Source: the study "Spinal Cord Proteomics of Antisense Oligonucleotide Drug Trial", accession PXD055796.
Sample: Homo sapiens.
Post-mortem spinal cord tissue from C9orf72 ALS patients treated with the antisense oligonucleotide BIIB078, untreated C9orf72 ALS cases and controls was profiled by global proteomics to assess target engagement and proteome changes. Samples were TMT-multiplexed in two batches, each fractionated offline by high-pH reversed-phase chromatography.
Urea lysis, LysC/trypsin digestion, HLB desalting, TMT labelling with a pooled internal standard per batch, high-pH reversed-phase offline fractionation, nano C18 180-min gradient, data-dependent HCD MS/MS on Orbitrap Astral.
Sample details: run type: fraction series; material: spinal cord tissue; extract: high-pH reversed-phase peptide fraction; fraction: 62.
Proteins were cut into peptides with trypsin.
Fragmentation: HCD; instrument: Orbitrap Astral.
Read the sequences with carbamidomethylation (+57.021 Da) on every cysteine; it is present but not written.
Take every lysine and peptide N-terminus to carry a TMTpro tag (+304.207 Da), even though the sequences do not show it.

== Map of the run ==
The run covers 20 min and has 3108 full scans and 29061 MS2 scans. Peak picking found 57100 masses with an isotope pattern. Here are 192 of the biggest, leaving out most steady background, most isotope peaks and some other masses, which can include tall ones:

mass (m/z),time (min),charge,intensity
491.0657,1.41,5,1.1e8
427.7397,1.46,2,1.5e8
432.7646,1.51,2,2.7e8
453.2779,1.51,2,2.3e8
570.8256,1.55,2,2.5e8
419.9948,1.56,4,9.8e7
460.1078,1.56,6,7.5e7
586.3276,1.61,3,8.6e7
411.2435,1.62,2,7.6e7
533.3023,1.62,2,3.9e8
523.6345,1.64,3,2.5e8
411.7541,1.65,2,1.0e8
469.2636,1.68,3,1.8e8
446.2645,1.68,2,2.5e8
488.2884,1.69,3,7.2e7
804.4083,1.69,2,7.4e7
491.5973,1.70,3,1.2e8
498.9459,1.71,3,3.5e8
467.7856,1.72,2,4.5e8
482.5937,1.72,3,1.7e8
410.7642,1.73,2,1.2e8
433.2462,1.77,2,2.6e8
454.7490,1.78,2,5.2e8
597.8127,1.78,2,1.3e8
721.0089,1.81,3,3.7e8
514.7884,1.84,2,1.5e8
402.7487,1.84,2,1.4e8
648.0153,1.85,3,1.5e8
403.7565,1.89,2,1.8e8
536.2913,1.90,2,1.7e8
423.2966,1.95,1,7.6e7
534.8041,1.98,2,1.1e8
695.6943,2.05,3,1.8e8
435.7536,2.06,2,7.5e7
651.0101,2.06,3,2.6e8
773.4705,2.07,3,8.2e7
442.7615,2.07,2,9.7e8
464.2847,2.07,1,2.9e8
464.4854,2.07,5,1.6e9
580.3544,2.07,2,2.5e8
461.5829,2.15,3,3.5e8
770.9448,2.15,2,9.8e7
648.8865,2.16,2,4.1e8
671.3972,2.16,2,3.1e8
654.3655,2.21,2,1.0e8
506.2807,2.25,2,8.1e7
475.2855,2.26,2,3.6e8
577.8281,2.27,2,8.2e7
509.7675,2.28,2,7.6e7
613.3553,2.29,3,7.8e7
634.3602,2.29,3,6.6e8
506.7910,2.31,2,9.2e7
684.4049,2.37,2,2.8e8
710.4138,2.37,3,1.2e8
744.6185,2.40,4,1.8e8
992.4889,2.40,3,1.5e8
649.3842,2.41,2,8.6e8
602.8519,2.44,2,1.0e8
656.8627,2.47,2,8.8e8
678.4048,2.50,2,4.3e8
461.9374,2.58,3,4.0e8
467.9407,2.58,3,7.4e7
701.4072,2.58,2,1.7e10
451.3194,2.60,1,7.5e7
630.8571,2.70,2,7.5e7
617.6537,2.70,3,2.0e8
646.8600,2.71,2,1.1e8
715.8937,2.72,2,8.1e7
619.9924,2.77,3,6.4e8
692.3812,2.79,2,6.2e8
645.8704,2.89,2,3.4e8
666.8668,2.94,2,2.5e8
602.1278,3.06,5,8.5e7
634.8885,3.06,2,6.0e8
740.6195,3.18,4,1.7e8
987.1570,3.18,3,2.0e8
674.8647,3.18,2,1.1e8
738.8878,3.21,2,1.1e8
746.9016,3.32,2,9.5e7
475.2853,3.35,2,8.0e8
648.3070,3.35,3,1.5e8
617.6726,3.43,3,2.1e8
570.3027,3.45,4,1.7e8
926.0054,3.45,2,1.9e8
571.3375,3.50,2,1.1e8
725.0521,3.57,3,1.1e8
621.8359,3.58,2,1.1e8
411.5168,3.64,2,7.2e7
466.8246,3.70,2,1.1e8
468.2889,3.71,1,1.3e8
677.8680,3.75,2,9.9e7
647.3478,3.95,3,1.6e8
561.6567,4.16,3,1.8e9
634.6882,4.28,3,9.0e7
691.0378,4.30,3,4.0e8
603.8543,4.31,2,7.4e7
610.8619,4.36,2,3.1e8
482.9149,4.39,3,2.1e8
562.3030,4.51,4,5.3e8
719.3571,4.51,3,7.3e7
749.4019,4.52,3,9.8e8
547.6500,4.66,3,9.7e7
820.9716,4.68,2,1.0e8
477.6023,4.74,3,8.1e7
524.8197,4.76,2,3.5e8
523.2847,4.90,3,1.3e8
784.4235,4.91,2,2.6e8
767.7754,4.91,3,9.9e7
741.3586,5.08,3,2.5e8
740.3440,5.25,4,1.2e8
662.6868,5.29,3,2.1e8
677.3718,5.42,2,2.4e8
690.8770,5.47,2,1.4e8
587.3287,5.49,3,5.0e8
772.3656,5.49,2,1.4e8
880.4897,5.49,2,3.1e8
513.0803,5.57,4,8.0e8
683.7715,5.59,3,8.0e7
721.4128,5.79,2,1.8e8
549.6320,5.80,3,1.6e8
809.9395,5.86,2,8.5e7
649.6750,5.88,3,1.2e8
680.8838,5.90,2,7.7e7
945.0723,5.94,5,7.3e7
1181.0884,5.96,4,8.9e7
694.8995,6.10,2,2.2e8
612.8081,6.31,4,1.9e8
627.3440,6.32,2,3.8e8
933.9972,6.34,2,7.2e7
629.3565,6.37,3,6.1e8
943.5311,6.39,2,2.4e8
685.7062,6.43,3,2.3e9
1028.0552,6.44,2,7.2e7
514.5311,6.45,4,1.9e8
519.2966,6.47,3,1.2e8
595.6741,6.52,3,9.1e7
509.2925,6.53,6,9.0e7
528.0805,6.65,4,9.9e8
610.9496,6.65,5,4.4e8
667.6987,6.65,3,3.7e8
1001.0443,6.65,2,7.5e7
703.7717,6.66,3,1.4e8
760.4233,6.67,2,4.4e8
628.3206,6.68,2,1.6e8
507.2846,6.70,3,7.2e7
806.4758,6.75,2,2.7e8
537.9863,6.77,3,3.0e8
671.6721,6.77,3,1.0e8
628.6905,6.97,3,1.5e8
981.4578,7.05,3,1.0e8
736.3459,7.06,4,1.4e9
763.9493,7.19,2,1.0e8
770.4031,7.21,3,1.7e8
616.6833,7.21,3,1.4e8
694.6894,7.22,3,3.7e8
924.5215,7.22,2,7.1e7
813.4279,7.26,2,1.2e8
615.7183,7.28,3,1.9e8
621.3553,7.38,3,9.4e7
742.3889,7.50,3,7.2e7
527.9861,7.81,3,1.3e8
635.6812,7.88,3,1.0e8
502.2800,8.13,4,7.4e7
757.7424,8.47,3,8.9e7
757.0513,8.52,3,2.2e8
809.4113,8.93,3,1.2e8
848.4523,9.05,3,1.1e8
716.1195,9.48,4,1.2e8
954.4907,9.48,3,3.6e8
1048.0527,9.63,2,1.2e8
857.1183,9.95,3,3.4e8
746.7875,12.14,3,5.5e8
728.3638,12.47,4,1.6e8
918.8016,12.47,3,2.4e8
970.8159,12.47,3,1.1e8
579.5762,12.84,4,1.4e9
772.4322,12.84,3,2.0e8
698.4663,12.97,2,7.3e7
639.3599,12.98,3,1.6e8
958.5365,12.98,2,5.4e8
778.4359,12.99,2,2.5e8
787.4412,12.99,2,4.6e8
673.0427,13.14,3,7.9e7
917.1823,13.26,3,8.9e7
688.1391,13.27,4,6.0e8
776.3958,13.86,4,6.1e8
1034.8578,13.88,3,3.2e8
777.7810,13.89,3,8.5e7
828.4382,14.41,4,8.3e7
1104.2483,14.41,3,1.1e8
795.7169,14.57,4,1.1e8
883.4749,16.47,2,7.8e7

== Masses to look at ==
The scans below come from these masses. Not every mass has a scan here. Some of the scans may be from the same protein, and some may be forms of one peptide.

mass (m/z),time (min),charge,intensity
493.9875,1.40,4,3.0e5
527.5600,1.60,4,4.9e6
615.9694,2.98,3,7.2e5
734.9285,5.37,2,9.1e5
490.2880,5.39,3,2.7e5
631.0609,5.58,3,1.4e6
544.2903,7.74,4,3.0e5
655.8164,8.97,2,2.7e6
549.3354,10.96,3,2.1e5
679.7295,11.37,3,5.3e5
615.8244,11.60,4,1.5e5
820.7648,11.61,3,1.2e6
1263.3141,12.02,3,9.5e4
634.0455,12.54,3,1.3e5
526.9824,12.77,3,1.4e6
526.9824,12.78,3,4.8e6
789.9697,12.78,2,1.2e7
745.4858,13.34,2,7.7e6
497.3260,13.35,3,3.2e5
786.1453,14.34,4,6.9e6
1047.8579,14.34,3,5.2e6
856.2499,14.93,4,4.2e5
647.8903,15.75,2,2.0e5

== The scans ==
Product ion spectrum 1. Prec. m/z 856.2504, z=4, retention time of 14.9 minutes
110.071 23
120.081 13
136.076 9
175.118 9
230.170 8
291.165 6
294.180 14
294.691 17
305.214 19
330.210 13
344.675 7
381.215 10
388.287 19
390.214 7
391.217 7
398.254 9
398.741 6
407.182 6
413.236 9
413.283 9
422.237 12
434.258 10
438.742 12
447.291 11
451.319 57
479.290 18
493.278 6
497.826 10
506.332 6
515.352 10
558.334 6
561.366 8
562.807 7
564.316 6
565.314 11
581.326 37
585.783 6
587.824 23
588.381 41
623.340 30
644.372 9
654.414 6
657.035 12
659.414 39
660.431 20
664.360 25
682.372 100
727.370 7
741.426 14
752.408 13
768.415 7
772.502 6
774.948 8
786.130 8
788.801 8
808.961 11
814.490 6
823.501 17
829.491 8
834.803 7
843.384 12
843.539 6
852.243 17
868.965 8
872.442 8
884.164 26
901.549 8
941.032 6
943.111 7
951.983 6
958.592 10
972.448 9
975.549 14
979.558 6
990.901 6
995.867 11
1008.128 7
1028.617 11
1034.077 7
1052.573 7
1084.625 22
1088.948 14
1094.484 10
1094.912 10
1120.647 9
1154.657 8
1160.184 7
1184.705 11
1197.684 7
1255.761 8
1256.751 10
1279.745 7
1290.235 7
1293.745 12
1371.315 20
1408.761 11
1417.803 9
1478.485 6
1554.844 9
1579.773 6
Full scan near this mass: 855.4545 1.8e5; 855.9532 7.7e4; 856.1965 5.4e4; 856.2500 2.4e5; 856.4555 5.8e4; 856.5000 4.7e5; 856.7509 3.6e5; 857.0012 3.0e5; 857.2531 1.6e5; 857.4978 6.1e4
Explained peaks: 451.319: y1 +K, 588.381: y2 +H, 294.691: y2 2+, 659.414: y3 +A, 330.210: y3 2+, 772.502: y4 +L, 843.539: y5 +A, 479.290: y6 2+ +N, 1028.617: y7 +A, 1184.705: y9 +GV, 1255.761: y10 +A, 1160.184: y17 2+, 434.258: b1 +E, 581.326: b2 +F, 682.372: b3 +T, 975.549: b6 +PPV, 1408.761: b10, 1197.684: b17 2+, 1290.235: b19 2+ +AN, 1417.803: b22 2+ +ALA, 664.360: b3-H2O, 294.180: internal PPV, 422.237: internal PPVQ, 493.278: internal PPVQA, 564.316: internal PPVQAA, 660.431: internal QKV, 823.501: internal YQKV, 110.071: immonium H, 120.081: immonium F, 136.076: immonium Y, 305.214: cleaved tag
Match: EFTPPVQAAYQKVVAGVANALAHK (confidence 99%)
Protein: Hemoglobin subunit beta (HBB, P68871) (or a close relative)

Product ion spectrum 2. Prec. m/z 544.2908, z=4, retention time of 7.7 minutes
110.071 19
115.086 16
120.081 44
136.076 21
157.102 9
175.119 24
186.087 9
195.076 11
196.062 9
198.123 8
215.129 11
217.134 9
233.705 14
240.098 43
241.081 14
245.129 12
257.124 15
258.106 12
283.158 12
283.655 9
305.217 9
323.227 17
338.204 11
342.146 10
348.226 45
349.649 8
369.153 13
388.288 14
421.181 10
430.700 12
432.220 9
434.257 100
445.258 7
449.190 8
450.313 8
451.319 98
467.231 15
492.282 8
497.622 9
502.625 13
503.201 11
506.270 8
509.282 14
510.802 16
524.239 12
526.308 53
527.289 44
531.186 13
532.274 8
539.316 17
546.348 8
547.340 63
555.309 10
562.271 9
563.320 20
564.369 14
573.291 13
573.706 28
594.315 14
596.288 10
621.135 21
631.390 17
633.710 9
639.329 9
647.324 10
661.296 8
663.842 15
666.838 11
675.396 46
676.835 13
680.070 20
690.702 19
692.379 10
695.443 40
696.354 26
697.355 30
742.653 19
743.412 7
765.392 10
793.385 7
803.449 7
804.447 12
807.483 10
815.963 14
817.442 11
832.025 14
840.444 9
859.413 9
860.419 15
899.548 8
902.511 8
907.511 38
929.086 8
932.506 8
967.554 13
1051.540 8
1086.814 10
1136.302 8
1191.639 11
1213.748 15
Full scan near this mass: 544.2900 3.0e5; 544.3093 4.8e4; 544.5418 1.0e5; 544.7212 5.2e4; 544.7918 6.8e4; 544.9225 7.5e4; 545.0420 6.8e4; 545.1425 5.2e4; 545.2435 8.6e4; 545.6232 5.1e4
Explained peaks: 451.319: y1 +K, 695.443: y3 +PF, 348.226: y3 2+, 434.257: b1 +E, 547.340: b2 +L, 675.396: b3 +Q, 804.447: b4 +E, 120.081: immonium F, 305.217: cleaved tag
Match: ELQEQ[Deamidated]MSRGDPFK (confidence 55%); ELQEQMSRGDPFK picked at isotope +1 (confidence 35%)
Protein: eIF5-mimic protein 2 (BZW1, Q7L1Q6)

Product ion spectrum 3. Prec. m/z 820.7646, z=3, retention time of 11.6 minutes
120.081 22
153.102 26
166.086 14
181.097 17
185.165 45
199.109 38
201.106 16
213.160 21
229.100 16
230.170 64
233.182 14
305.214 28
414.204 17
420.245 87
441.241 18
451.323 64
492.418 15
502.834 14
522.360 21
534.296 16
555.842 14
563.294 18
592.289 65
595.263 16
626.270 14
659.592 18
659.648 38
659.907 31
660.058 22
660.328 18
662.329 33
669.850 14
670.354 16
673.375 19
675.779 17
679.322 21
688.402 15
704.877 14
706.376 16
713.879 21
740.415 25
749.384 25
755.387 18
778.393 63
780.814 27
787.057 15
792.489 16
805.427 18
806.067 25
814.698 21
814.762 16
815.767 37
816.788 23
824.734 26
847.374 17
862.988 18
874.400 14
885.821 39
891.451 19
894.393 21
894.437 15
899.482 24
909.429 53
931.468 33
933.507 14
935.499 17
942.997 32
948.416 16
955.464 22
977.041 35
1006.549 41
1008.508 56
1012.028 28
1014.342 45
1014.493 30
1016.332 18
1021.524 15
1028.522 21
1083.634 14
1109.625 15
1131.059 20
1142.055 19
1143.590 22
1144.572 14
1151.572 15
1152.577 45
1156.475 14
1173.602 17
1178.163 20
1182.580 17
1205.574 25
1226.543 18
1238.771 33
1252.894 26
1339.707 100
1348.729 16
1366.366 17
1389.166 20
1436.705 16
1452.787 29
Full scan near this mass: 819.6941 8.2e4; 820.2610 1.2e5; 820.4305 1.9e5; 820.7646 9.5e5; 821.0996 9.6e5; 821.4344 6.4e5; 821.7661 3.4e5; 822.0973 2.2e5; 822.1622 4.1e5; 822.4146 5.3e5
Explained peaks: 451.323: y1 +K, 522.360: y2 +A, 673.375: y3 +E[Cation:Na], 931.468: y5 +EE, 1028.522: y6 +P, 1339.707: y9 +PTI, 670.354: y9 2+, 1452.787: y10 +L, 420.245: b1 +D, 592.289: b3 +GD, 679.322: b4 +S, 778.393: b5 +V, 909.429: b6 +M, 1008.508: b7 +V, 1012.028: y16-H2O 2+, 814.762: prec-H2O 3+, 305.214: cleaved tag
Match: DGDSVMVLPTIPEEEAK plus a sodium ion in place of a proton (+21.982 Da), site not determined (confidence 90%)
Protein: Peroxiredoxin-6 (PRDX6, P30041)

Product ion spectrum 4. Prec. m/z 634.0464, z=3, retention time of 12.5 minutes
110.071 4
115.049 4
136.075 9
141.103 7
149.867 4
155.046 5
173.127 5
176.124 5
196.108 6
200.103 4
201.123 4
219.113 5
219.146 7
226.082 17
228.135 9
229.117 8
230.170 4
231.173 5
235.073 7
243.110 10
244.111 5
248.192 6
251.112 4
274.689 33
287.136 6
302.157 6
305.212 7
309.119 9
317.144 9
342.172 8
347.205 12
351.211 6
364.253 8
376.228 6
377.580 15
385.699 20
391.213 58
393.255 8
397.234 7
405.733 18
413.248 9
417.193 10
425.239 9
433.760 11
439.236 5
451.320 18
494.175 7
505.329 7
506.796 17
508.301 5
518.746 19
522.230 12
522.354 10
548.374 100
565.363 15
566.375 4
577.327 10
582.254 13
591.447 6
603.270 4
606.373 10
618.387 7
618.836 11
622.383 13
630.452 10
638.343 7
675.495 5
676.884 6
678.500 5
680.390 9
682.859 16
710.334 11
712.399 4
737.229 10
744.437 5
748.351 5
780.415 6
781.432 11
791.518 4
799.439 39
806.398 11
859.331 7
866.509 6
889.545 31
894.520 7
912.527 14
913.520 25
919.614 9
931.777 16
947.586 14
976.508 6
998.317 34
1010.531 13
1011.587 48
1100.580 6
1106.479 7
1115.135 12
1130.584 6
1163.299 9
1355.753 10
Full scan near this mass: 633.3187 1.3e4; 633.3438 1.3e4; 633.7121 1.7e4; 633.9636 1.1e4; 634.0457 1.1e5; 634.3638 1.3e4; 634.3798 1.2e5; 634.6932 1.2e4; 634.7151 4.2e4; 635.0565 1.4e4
Explained peaks: 451.320: y1 +K, 548.374: y2 +P, 274.689: y2 2+, 889.545: y5 +NQV, 565.363: b2 +FL, 712.399: b3 +M[Oxidation], 799.439: b4 +S, 912.527: b5 +L, 1011.587: b6 +V, 781.432: b4-H2O, 894.520: b5-H2O, 947.586: b6-CH4SO, 305.212: cleaved tag
Match: FLM[Oxidation]SLVNQVPK (confidence 99%)
Protein: Eukaryotic translation initiation factor 3 subunit F (EIF3F, O00303)

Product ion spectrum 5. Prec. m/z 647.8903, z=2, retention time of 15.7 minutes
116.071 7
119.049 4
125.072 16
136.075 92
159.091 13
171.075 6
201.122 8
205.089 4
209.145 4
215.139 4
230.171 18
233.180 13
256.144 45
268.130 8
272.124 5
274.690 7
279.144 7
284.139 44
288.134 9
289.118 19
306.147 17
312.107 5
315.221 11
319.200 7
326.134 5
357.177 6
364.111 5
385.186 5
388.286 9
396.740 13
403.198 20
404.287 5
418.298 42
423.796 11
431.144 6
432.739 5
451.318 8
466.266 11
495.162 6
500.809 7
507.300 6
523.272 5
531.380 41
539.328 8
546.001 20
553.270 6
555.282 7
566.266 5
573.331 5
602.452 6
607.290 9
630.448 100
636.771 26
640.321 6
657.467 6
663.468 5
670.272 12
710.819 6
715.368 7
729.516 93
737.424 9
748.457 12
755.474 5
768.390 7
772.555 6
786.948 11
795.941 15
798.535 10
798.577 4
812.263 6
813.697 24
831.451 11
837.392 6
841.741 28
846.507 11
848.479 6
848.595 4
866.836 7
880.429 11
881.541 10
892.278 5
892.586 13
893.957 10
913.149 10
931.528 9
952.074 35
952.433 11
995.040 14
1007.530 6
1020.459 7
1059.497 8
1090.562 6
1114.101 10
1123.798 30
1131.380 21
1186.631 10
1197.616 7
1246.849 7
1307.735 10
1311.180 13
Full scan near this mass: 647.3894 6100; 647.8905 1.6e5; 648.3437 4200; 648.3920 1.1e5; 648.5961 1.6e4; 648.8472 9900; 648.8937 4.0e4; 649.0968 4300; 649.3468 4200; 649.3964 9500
Explained peaks: 306.147: y2 +WT, 403.198: y3 +P, 566.266: y4 +Y, 418.298: b1 +L, 531.380: b2 +L, 630.448: b3 +V, 729.516: b4 +V, 892.586: b5 +Y, 288.134: y2-H2O, 385.186: y3-H2O, 602.452: a3, 136.075: immonium Y, 159.091: immonium W
Match: LLVVYPWT (confidence 99%)
Protein: Hemoglobin subunit beta (HBB, P68871) (or a close relative)

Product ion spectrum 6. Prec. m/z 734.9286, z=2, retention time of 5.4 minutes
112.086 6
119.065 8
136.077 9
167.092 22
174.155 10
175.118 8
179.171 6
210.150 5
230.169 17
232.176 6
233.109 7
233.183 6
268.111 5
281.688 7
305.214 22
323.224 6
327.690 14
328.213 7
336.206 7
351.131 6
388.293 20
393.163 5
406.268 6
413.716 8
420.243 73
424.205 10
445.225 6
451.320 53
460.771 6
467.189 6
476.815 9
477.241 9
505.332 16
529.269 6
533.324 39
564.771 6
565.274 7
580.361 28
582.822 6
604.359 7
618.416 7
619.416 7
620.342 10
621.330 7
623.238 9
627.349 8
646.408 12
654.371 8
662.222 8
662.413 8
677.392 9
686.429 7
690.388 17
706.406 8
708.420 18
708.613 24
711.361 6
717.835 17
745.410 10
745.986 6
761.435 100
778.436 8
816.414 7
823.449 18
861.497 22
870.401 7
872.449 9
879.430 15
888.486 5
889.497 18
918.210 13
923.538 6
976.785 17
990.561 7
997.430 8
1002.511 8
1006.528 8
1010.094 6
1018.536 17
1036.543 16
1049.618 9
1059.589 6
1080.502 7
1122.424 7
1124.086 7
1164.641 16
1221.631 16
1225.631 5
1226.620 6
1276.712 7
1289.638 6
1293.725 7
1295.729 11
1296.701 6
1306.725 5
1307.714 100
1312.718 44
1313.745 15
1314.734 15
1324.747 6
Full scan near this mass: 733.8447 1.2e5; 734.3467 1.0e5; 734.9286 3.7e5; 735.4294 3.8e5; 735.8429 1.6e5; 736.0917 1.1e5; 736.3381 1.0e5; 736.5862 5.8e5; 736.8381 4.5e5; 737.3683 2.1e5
Explained peaks: 451.320: y1 +K, 580.361: y2 +E, 708.420: y3 +Q, 823.449: y4 +D, 1049.618: y6 +LL, 420.243: b1 +D, 533.324: b2 +L, 646.408: b3 +L, 761.435: b4 +D, 889.497: b5 +Q, 1018.536: b6 +E, 505.332: a2, 618.416: a3, 861.497: a5, 305.214: cleaved tag
Match: DLLDQEK (confidence 99%)
Protein: Serine/threonine-protein phosphatase 4 regulatory subunit 4 (PPP4R4, Q6NUP7)

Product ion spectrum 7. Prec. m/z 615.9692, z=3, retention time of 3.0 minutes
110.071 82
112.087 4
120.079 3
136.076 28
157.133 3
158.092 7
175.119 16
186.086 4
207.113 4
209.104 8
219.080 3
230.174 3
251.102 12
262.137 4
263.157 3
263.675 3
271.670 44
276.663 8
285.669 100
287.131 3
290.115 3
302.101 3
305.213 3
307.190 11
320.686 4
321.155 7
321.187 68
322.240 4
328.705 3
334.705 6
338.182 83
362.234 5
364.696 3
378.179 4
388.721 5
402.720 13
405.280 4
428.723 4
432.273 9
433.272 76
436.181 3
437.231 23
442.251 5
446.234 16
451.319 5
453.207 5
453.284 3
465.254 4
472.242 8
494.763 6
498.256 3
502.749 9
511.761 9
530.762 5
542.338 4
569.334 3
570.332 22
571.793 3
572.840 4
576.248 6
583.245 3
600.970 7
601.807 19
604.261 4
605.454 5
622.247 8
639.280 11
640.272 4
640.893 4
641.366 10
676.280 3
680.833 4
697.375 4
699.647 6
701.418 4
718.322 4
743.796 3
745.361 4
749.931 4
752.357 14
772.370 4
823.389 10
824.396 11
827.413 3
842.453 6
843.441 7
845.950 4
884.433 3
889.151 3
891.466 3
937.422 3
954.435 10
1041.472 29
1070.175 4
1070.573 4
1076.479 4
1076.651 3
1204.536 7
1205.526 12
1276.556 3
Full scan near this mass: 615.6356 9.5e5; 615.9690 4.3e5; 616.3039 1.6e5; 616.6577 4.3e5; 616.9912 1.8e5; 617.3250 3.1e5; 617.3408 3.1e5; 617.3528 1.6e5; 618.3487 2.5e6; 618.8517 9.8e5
Explained peaks: 175.119: y1 +R, 338.182: y2 +Y, 453.207: y3 +D, 639.280: y5 +GE, 752.357: y6 +L, 823.389: y7 +A, 954.435: y8 +M, 1041.472: y9 +S, 1204.536: y10 +Y, 433.272: b1 +Q, 570.332: b2 +H, 285.669: b2 2+, 641.366: b3 +A, 321.187: b3 2+, 402.720: b4 2+ +Y, 891.466: b5 +S, 446.234: b5 2+, 511.761: b6 2+ +M, 158.092: y1-NH3, 321.155: y2-NH3, 436.181: y3-NH3, 622.247: y5-NH3, 937.422: y8-NH3, 276.663: b2-H2O 2+, 437.231: b5-H2O 2+, 502.749: b6-H2O 2+, 745.361: b11-H2O 2+, 405.280: a1, 542.338: a2, 209.104: internal HA, 219.080: internal SM, 251.102: internal YS, 290.115: internal SMA, 302.101: internal GED, 110.071: immonium H, 112.087: immonium R-NH3, 136.076: immonium Y, 305.213: cleaved tag, 824.396: y7 iso1
Match: QHAYSMALGEDYR picked at isotope +1 (confidence 99%)
Protein: Synapsin-3 (SYN3, O14994)

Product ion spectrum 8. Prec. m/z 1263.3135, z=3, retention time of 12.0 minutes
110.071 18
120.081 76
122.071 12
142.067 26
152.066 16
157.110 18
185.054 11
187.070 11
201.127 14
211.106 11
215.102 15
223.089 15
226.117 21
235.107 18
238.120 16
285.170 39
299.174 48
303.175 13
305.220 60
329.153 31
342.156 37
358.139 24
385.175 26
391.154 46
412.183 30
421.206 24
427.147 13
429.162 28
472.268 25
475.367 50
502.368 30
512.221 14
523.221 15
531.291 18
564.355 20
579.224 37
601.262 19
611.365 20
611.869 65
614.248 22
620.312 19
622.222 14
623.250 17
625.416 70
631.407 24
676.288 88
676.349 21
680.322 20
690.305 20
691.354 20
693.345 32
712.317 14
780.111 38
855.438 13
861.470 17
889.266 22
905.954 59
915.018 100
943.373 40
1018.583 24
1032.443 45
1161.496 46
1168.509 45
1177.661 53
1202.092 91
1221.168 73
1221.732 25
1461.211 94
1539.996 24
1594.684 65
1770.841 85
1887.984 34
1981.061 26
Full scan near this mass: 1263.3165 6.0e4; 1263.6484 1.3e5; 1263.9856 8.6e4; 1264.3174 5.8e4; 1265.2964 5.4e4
Explained peaks: 579.224: y5, 676.288: y6 +P, 1032.443: y9 +IEN, 1161.496: y10 +E, 691.354: b4, 611.869: b6 2+ +VK, 915.018: b12 2+, 1177.661: b17 2+, 1221.168: b18 2+ +S, 429.162: internal PDTD
Match: SPSDVKPLPSPDTDVPLSSVEIENPETSDQ (confidence 90%)
Protein: Glycophorin-A (GYPA, P02724)

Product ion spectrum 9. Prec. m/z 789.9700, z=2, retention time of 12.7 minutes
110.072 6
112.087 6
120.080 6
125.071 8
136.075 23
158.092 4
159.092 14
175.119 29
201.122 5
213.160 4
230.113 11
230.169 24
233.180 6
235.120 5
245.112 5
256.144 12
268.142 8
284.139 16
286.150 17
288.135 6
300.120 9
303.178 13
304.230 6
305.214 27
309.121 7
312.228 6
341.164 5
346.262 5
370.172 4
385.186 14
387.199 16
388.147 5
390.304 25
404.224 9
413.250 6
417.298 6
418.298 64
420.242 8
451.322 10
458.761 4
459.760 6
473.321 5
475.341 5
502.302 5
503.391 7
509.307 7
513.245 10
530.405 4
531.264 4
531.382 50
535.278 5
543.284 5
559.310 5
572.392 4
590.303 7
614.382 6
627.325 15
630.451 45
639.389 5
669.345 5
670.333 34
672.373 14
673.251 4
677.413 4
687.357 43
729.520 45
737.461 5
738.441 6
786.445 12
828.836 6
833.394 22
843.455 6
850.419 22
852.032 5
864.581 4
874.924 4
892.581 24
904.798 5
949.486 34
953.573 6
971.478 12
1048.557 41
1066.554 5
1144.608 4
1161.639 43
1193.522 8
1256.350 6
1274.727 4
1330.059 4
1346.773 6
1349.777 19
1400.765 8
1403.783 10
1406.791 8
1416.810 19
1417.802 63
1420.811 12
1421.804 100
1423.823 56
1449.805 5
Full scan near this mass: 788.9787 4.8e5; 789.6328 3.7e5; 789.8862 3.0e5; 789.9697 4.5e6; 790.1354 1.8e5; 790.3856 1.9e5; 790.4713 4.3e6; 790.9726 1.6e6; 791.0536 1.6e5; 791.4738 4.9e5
Compared with scan 5, the neutral mass is about 284.16 Da heavier. The peaks in common include that scan's b1, b2, b3, b4 and b5. Moved by the same mass: scan 5's y2 to 590.303 (y4 here), y3 to 687.357 (y5 here), y4 to 850.419 (y6 here).
Explained peaks: 175.119: y1 +R, 303.178: y2 +Q, 404.224: y3 +T, 590.303: y4 +W, 687.357: y5 +P, 850.419: y6 +Y, 949.486: y7 +V, 1048.557: y8 +V, 1161.639: y9 +L, 418.298: b1 +L, 531.382: b2 +L, 630.451: b3 +V, 729.520: b4 +V, 892.581: b5 +Y, 158.092: y1-NH3, 286.150: y2-NH3, 387.199: y3-NH3, 669.345: y5-H2O, 670.333: y5-NH3, 833.394: y6-NH3, 1144.608: y9-NH3, 390.304: a1, 503.391: a2, 864.581: a5, 213.160: internal LV, 230.113: internal TQ, 256.144: internal PW-CO, 284.139: internal PW, 288.135: internal WT, 312.228: internal LVV, 385.186: internal PWT, 513.245: internal PWTQ, 112.087: immonium R-NH3, 136.075: immonium Y, 159.092: immonium W, 305.214: cleaved tag
Match: LLVVYPWTQR (confidence 99%)
Protein: Hemoglobin subunit beta (HBB, P68871) (or a close relative)

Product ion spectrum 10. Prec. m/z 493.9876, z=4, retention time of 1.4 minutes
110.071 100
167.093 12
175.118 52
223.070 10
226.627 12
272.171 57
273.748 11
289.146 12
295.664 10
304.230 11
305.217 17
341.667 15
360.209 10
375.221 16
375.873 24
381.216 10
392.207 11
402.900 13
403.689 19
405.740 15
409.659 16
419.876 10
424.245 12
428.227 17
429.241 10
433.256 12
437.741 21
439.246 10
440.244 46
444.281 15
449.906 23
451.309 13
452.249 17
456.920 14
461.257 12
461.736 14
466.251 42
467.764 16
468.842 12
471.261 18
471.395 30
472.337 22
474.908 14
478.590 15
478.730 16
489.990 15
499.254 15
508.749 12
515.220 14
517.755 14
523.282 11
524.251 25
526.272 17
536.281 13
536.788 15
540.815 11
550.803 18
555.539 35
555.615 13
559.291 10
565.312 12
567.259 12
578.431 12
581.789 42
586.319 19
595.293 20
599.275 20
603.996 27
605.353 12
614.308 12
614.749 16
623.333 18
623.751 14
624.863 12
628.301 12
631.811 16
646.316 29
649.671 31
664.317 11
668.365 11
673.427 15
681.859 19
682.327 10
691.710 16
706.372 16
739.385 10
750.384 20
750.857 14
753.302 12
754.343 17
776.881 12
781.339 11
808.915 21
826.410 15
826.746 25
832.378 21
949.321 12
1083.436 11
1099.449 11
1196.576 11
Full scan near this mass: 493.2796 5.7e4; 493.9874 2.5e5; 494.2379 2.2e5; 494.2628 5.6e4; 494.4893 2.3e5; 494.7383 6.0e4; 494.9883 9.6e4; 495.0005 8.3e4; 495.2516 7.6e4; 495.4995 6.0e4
Explained peaks: 175.118: y1 +R, 272.171: y2 +P, 466.251: y4 +GH, 595.293: y5 +E, 682.327: y6 +S, 341.667: y6 2+, 1099.449: y9 +CQE, 452.249: b1 +M[Oxidation], 523.282: b2 +A, 437.741: b5 2+ +TLH, 517.755: b6 2+ +C, 581.789: b7 2+ +Q, 754.343: b10 2+ +ESE, 392.207: y3-NH3, 289.146: y5-H2O 2+, 664.317: y6-H2O, 508.749: b6-H2O 2+, 110.071: immonium H
Match: M[Oxidation]ATLHCQESEGHPR (confidence 99%)
Protein: Junctional adhesion molecule C (JAM3, Q9BX67)

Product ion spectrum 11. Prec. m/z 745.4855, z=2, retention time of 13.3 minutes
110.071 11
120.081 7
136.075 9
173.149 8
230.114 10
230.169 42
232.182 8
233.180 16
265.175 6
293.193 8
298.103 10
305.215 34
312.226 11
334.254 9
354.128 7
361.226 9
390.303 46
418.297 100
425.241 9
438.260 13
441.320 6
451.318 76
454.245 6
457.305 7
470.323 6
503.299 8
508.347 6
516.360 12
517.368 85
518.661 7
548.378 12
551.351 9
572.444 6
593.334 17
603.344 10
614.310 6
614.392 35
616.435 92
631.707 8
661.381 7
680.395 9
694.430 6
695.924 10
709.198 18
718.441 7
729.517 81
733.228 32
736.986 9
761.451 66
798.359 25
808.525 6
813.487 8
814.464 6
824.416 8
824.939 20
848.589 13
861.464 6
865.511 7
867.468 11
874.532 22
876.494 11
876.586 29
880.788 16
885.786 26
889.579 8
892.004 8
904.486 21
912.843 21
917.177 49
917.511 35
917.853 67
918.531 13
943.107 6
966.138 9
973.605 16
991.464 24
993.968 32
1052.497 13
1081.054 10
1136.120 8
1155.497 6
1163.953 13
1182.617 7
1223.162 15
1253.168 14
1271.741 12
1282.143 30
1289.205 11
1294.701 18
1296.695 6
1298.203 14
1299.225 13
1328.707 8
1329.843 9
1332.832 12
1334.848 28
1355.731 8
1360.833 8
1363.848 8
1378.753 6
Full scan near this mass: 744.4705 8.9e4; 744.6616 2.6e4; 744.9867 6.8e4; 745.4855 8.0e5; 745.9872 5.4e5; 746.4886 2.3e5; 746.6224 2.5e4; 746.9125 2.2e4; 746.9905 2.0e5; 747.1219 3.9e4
Explained peaks: 451.318: y1 +K, 614.392: y2 +Y, 761.451: y3 +F, 874.532: y4 +L, 973.605: y5 +V, 418.297: b1 +I, 517.368: b2 +V, 616.435: b3 +V, 729.517: b4 +L, 876.586: b5 +F, 390.303: a1, 848.589: a5, 312.226: internal VVL, 120.081: immonium F, 136.075: immonium Y, 305.215: cleaved tag
Match: IVVLFYK (confidence 99%)
Protein: eIF5-mimic protein 2 (BZW1, Q7L1Q6) (or a close relative)

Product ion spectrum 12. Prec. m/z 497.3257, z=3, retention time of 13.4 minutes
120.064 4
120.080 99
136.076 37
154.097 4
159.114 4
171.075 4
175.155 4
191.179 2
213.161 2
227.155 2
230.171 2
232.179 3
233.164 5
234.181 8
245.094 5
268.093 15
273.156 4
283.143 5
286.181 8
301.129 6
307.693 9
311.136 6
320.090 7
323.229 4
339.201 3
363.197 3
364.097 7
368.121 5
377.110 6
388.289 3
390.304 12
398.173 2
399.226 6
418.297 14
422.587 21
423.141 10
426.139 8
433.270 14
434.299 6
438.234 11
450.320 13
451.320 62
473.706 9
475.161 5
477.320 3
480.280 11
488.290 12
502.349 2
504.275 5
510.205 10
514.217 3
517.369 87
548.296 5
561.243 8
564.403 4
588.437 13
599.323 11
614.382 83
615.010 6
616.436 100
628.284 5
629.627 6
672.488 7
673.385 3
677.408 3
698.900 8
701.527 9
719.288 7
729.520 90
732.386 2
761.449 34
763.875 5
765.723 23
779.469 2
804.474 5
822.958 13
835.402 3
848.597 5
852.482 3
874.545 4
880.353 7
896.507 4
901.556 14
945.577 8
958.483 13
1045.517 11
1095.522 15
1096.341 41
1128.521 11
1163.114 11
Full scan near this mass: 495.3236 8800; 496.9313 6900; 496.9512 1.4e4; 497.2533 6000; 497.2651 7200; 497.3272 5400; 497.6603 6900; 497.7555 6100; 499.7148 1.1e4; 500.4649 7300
The same neutral mass as scan 11, at another charge and at about the same time. The peaks in common include scan 11's b1, b2, b3, b4, y1, y2, y3 and y4.
Explained peaks: 451.320: y1 +K, 614.382: y2 +Y, 307.693: y2 2+, 761.449: y3 +F, 874.545: y4 +L, 418.297: b1 +I, 517.369: b2 +V, 616.436: b3 +V, 729.520: b4 +L, 434.299: y1-NH3, 390.304: a1, 588.437: a3, 701.527: a4, 213.161: internal VL, 283.143: internal FY-CO, 311.136: internal FY, 120.080: immonium F, 136.076: immonium Y
Match: IVVLFYK (confidence 99%)
Protein: eIF5-mimic protein 2 (BZW1, Q7L1Q6) (or a close relative)

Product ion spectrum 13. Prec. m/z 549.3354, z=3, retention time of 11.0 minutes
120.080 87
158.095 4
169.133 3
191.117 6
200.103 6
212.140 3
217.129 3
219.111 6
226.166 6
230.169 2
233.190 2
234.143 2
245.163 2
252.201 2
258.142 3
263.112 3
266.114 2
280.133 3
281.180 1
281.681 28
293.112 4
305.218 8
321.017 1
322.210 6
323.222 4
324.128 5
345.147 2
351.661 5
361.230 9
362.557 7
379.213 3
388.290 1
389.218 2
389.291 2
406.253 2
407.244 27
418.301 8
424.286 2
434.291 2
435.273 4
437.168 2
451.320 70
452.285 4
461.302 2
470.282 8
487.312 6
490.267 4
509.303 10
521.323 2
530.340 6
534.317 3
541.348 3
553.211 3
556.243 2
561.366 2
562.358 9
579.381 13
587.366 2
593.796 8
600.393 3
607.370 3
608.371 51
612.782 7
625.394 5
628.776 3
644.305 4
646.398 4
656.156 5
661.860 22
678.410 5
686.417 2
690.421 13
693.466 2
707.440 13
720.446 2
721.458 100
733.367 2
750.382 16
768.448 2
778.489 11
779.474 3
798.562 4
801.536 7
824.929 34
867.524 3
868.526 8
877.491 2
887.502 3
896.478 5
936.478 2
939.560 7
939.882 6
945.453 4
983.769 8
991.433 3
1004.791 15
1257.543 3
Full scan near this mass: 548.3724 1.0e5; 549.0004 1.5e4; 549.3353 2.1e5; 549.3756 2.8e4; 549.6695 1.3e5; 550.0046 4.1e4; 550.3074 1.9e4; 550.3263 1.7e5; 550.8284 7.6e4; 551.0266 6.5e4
Explained peaks: 451.320: y1 +K, 226.166: y1 2+, 579.381: y2 +Q, 707.440: y4 +GA, 778.489: y5 +A, 452.285: b1 +F, 509.303: b2 +G, 608.371: b3 +V, 721.458: b4 +I, 868.526: b5 +F, 939.560: b6 +A, 434.291: y1-NH3, 561.366: y2-H2O, 562.358: y2-NH3, 281.681: y2-NH3 2+, 690.421: y4-NH3, 424.286: a1, 693.466: a4, 191.117: internal FA-CO, 200.103: internal AQ, 219.111: internal FA, 389.218: internal IFAG, 120.080: immonium F
Match: FGVIFAGAQK (confidence 99%)
Protein: Phosphoserine aminotransferase (PSAT1, Q9Y617)

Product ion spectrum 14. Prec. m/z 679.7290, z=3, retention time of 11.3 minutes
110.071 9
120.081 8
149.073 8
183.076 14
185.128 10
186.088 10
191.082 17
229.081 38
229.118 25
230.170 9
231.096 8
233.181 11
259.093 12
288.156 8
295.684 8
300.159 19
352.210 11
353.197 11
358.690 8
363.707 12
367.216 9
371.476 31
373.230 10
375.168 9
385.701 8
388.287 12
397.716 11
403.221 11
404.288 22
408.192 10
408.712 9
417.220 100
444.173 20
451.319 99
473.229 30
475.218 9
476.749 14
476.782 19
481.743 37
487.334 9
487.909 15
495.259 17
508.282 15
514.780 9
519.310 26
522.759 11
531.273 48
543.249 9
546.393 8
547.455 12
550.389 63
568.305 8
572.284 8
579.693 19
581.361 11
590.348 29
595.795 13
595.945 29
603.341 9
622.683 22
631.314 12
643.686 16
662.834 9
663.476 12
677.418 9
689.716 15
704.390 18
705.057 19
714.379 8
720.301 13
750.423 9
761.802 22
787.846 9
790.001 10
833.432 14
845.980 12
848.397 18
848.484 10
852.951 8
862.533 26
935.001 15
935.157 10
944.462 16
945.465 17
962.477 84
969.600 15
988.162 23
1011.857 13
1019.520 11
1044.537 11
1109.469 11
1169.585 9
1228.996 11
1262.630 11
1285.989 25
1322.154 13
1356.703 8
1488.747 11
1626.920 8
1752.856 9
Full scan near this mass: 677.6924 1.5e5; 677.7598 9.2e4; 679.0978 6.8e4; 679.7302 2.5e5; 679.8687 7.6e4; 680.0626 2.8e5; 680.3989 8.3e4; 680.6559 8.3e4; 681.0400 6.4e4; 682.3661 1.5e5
Explained peaks: 451.319: y1 +K, 550.389: y2 +V, 663.476: y3 +I, 404.288: b1 +V, 519.310: b2 +D, 590.348: b3 +A, 704.390: b4 +N, 833.432: b5 +E, 962.477: b6 +E, 944.462: b6-H2O, 1356.703: b10-H2O, 444.173: internal ANEE, 945.465: b6-H2O iso1
Match: VDANEEVEALIVK (confidence 99%)
Protein: Multidrug resistance-associated protein 1 (ABCC1, P33527)

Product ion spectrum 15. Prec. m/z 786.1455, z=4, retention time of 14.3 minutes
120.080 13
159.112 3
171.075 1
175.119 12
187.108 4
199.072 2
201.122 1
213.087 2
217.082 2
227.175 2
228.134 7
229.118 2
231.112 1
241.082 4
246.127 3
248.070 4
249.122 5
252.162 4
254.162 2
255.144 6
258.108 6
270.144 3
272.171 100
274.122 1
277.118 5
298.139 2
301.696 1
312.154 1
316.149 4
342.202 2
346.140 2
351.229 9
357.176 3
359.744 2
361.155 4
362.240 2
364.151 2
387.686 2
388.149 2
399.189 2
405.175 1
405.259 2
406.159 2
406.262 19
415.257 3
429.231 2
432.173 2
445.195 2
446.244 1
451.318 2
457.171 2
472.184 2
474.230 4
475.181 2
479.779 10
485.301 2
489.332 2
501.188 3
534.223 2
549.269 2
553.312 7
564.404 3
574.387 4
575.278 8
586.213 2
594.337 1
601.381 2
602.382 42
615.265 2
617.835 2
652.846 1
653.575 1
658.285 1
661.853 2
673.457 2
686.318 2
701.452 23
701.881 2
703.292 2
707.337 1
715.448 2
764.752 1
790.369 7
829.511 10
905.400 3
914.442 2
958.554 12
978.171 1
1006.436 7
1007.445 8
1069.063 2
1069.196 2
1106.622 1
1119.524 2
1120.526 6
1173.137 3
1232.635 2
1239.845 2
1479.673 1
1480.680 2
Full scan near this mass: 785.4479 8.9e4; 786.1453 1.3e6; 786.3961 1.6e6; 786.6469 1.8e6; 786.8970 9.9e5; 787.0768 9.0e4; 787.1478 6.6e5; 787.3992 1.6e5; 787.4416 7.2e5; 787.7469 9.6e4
Explained peaks: 175.119: y1 +R, 272.171: y2 +P, 474.230: y4 +SD, 575.278: y5 +T, 790.369: y7 +SQ, 905.400: y8 +D, 1006.436: y9 +T, 1119.524: y10 +I, 1479.673: y13 +SCI, 406.262: b1 +T, 602.382: b3 +PV, 701.452: b4 +V, 829.511: b5 +Q, 958.554: b6 +E, 254.162: y2-H2O, 255.144: y2-NH3, 485.301: b2-H2O, 574.387: a3, 673.457: a4, 159.112: internal SV-CO, 187.108: internal SV, 199.072: internal ES-H2O, 201.122: internal LS, 213.087: internal DP, 217.082: internal ES, 227.175: internal II, 228.134: internal VQ, 229.118: internal VE, 246.127: internal CI-CO, 248.070: internal SC, 249.122: internal EF-CO, 258.108: internal QE, 274.122: internal CI, 277.118: internal EF, 298.139: internal ESV-H2O, 316.149: internal ESV, 342.202: internal VEL, 346.140: internal FES-H2O, 357.176: internal VQE, 361.155: internal LSC, 364.151: internal FES, 388.149: internal EFE-H2O, 405.175: internal QEF, 406.159: internal EFE, 429.231: internal SVEL, 432.173: internal TDSQ, 445.195: internal ESVE, 534.223: internal QEFE, 120.080: immonium F, 1007.445: y9 iso1, 1480.680: y13 iso1
Match: TPVVQEFESVELSCIITDSQTSDPR (confidence 99%)
Protein: Junctional adhesion molecule C (JAM3, Q9BX67)

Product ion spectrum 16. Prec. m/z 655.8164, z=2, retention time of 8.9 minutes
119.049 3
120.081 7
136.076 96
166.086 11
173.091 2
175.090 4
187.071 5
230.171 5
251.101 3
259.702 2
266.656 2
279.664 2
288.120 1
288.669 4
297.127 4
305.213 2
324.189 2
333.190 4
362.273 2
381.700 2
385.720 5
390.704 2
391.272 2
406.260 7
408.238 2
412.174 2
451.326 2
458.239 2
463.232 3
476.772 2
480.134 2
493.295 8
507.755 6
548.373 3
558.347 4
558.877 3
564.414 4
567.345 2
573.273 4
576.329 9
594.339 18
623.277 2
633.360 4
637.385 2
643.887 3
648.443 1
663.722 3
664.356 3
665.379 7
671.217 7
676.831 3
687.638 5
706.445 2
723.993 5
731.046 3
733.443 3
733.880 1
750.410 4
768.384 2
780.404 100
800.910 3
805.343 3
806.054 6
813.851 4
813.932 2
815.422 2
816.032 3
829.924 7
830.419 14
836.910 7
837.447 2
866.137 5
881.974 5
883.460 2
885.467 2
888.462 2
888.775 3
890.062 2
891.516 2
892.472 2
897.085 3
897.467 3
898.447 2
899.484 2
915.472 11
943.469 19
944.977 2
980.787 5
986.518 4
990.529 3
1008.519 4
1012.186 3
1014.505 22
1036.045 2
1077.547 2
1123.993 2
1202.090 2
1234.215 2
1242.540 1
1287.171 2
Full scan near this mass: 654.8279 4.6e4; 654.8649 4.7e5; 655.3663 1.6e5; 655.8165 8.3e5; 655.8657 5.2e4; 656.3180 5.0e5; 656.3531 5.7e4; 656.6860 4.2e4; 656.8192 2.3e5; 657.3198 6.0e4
Explained peaks: 166.086: y1 +F, 297.127: y2 +M, 406.260: b1 +T, 493.295: b2 +S, 594.339: b3 +T, 665.379: b4 +A, 780.404: b5 +D, 943.469: b6 +Y, 1014.505: b7 +A, 576.329: b3-H2O, 637.385: a4, 915.472: a6, 173.091: internal TA, 187.071: internal AD, 288.120: internal TAD, 120.081: immonium F, 136.076: immonium Y, 305.213: cleaved tag
Match: TSTADYAMF (confidence 99%)
Protein: Fibrinogen gamma chain (FGG, P02679)

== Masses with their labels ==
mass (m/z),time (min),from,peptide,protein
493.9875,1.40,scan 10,M[Oxidation]ATLHCQESEGHPR,JAM3
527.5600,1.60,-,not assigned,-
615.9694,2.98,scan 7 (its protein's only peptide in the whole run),QHAYSMALGEDYR picked at isotope +1,SYN3 (rests on one peptide)
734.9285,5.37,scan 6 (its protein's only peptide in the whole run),DLLDQEK,PPP4R4 (rests on one peptide)
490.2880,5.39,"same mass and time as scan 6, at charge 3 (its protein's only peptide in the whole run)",DLLDQEK,PPP4R4 (rests on one peptide)
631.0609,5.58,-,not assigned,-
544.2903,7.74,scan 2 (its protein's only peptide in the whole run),ELQEQ[Deamidated]MSRGDPFK (uncertain),BZW1 (rests on one peptide)
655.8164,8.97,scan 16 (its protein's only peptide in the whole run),TSTADYAMF,FGG (rests on one peptide)
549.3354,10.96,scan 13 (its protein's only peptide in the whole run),FGVIFAGAQK,PSAT1 (rests on one peptide)
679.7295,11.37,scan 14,VDANEEVEALIVK,ABCC1
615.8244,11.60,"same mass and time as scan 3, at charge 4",DGDSVMVLPTIPEEEAK with a sodium ion in place of a proton (+21.982 Da) (unlocalised),PRDX6
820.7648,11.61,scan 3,"DGDSVMVLPTIPEEEAK and a sodium ion in place of a proton (+21.982 Da), position not fixed by the fragments",PRDX6
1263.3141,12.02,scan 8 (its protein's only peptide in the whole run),SPSDVKPLPSPDTDVPLSSVEIENPETSDQ,GYPA (rests on one peptide)
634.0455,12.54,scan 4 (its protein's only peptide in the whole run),FLM[Oxidation]SLVNQVPK,EIF3F (rests on one peptide)
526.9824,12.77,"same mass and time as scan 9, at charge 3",LLVVYPWTQR,HBB (or a close relative)
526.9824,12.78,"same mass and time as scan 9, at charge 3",LLVVYPWTQR,HBB (or a close relative)
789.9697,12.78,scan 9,LLVVYPWTQR,HBB (or a close relative)
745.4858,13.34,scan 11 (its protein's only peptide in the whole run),IVVLFYK,BZW1 (or a close relative) (rests on one peptide)
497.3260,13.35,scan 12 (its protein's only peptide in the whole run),IVVLFYK,BZW1 (or a close relative) (rests on one peptide)
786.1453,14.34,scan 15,TPVVQEFESVELSCIITDSQTSDPR,JAM3
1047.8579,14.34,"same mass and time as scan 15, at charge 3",TPVVQEFESVELSCIITDSQTSDPR,JAM3
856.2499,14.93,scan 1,EFTPPVQAAYQKVVAGVANALAHK,HBB (or a close relative)
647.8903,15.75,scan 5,LLVVYPWT,HBB (or a close relative)

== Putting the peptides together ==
- Scans 1, 5 and 9: 3 peptides of Hemoglobin subunit beta (HBB, P68871). These scans cover residues 32-41 and 122-145 of its 147 residues. 2 of the peptides could also come from a close relative.
- Scans 2, 11 and 12: 2 peptides of eIF5-mimic protein 2 (BZW1, Q7L1Q6). These scans cover residues 260-272 and 362-368 of its 419 residues. 1 of the peptides could also come from a close relative.
- Scans 10 and 15: 2 peptides of Junctional adhesion molecule C (JAM3, Q9BX67). These scans cover residues 40-64 and 155-168 of its 310 residues.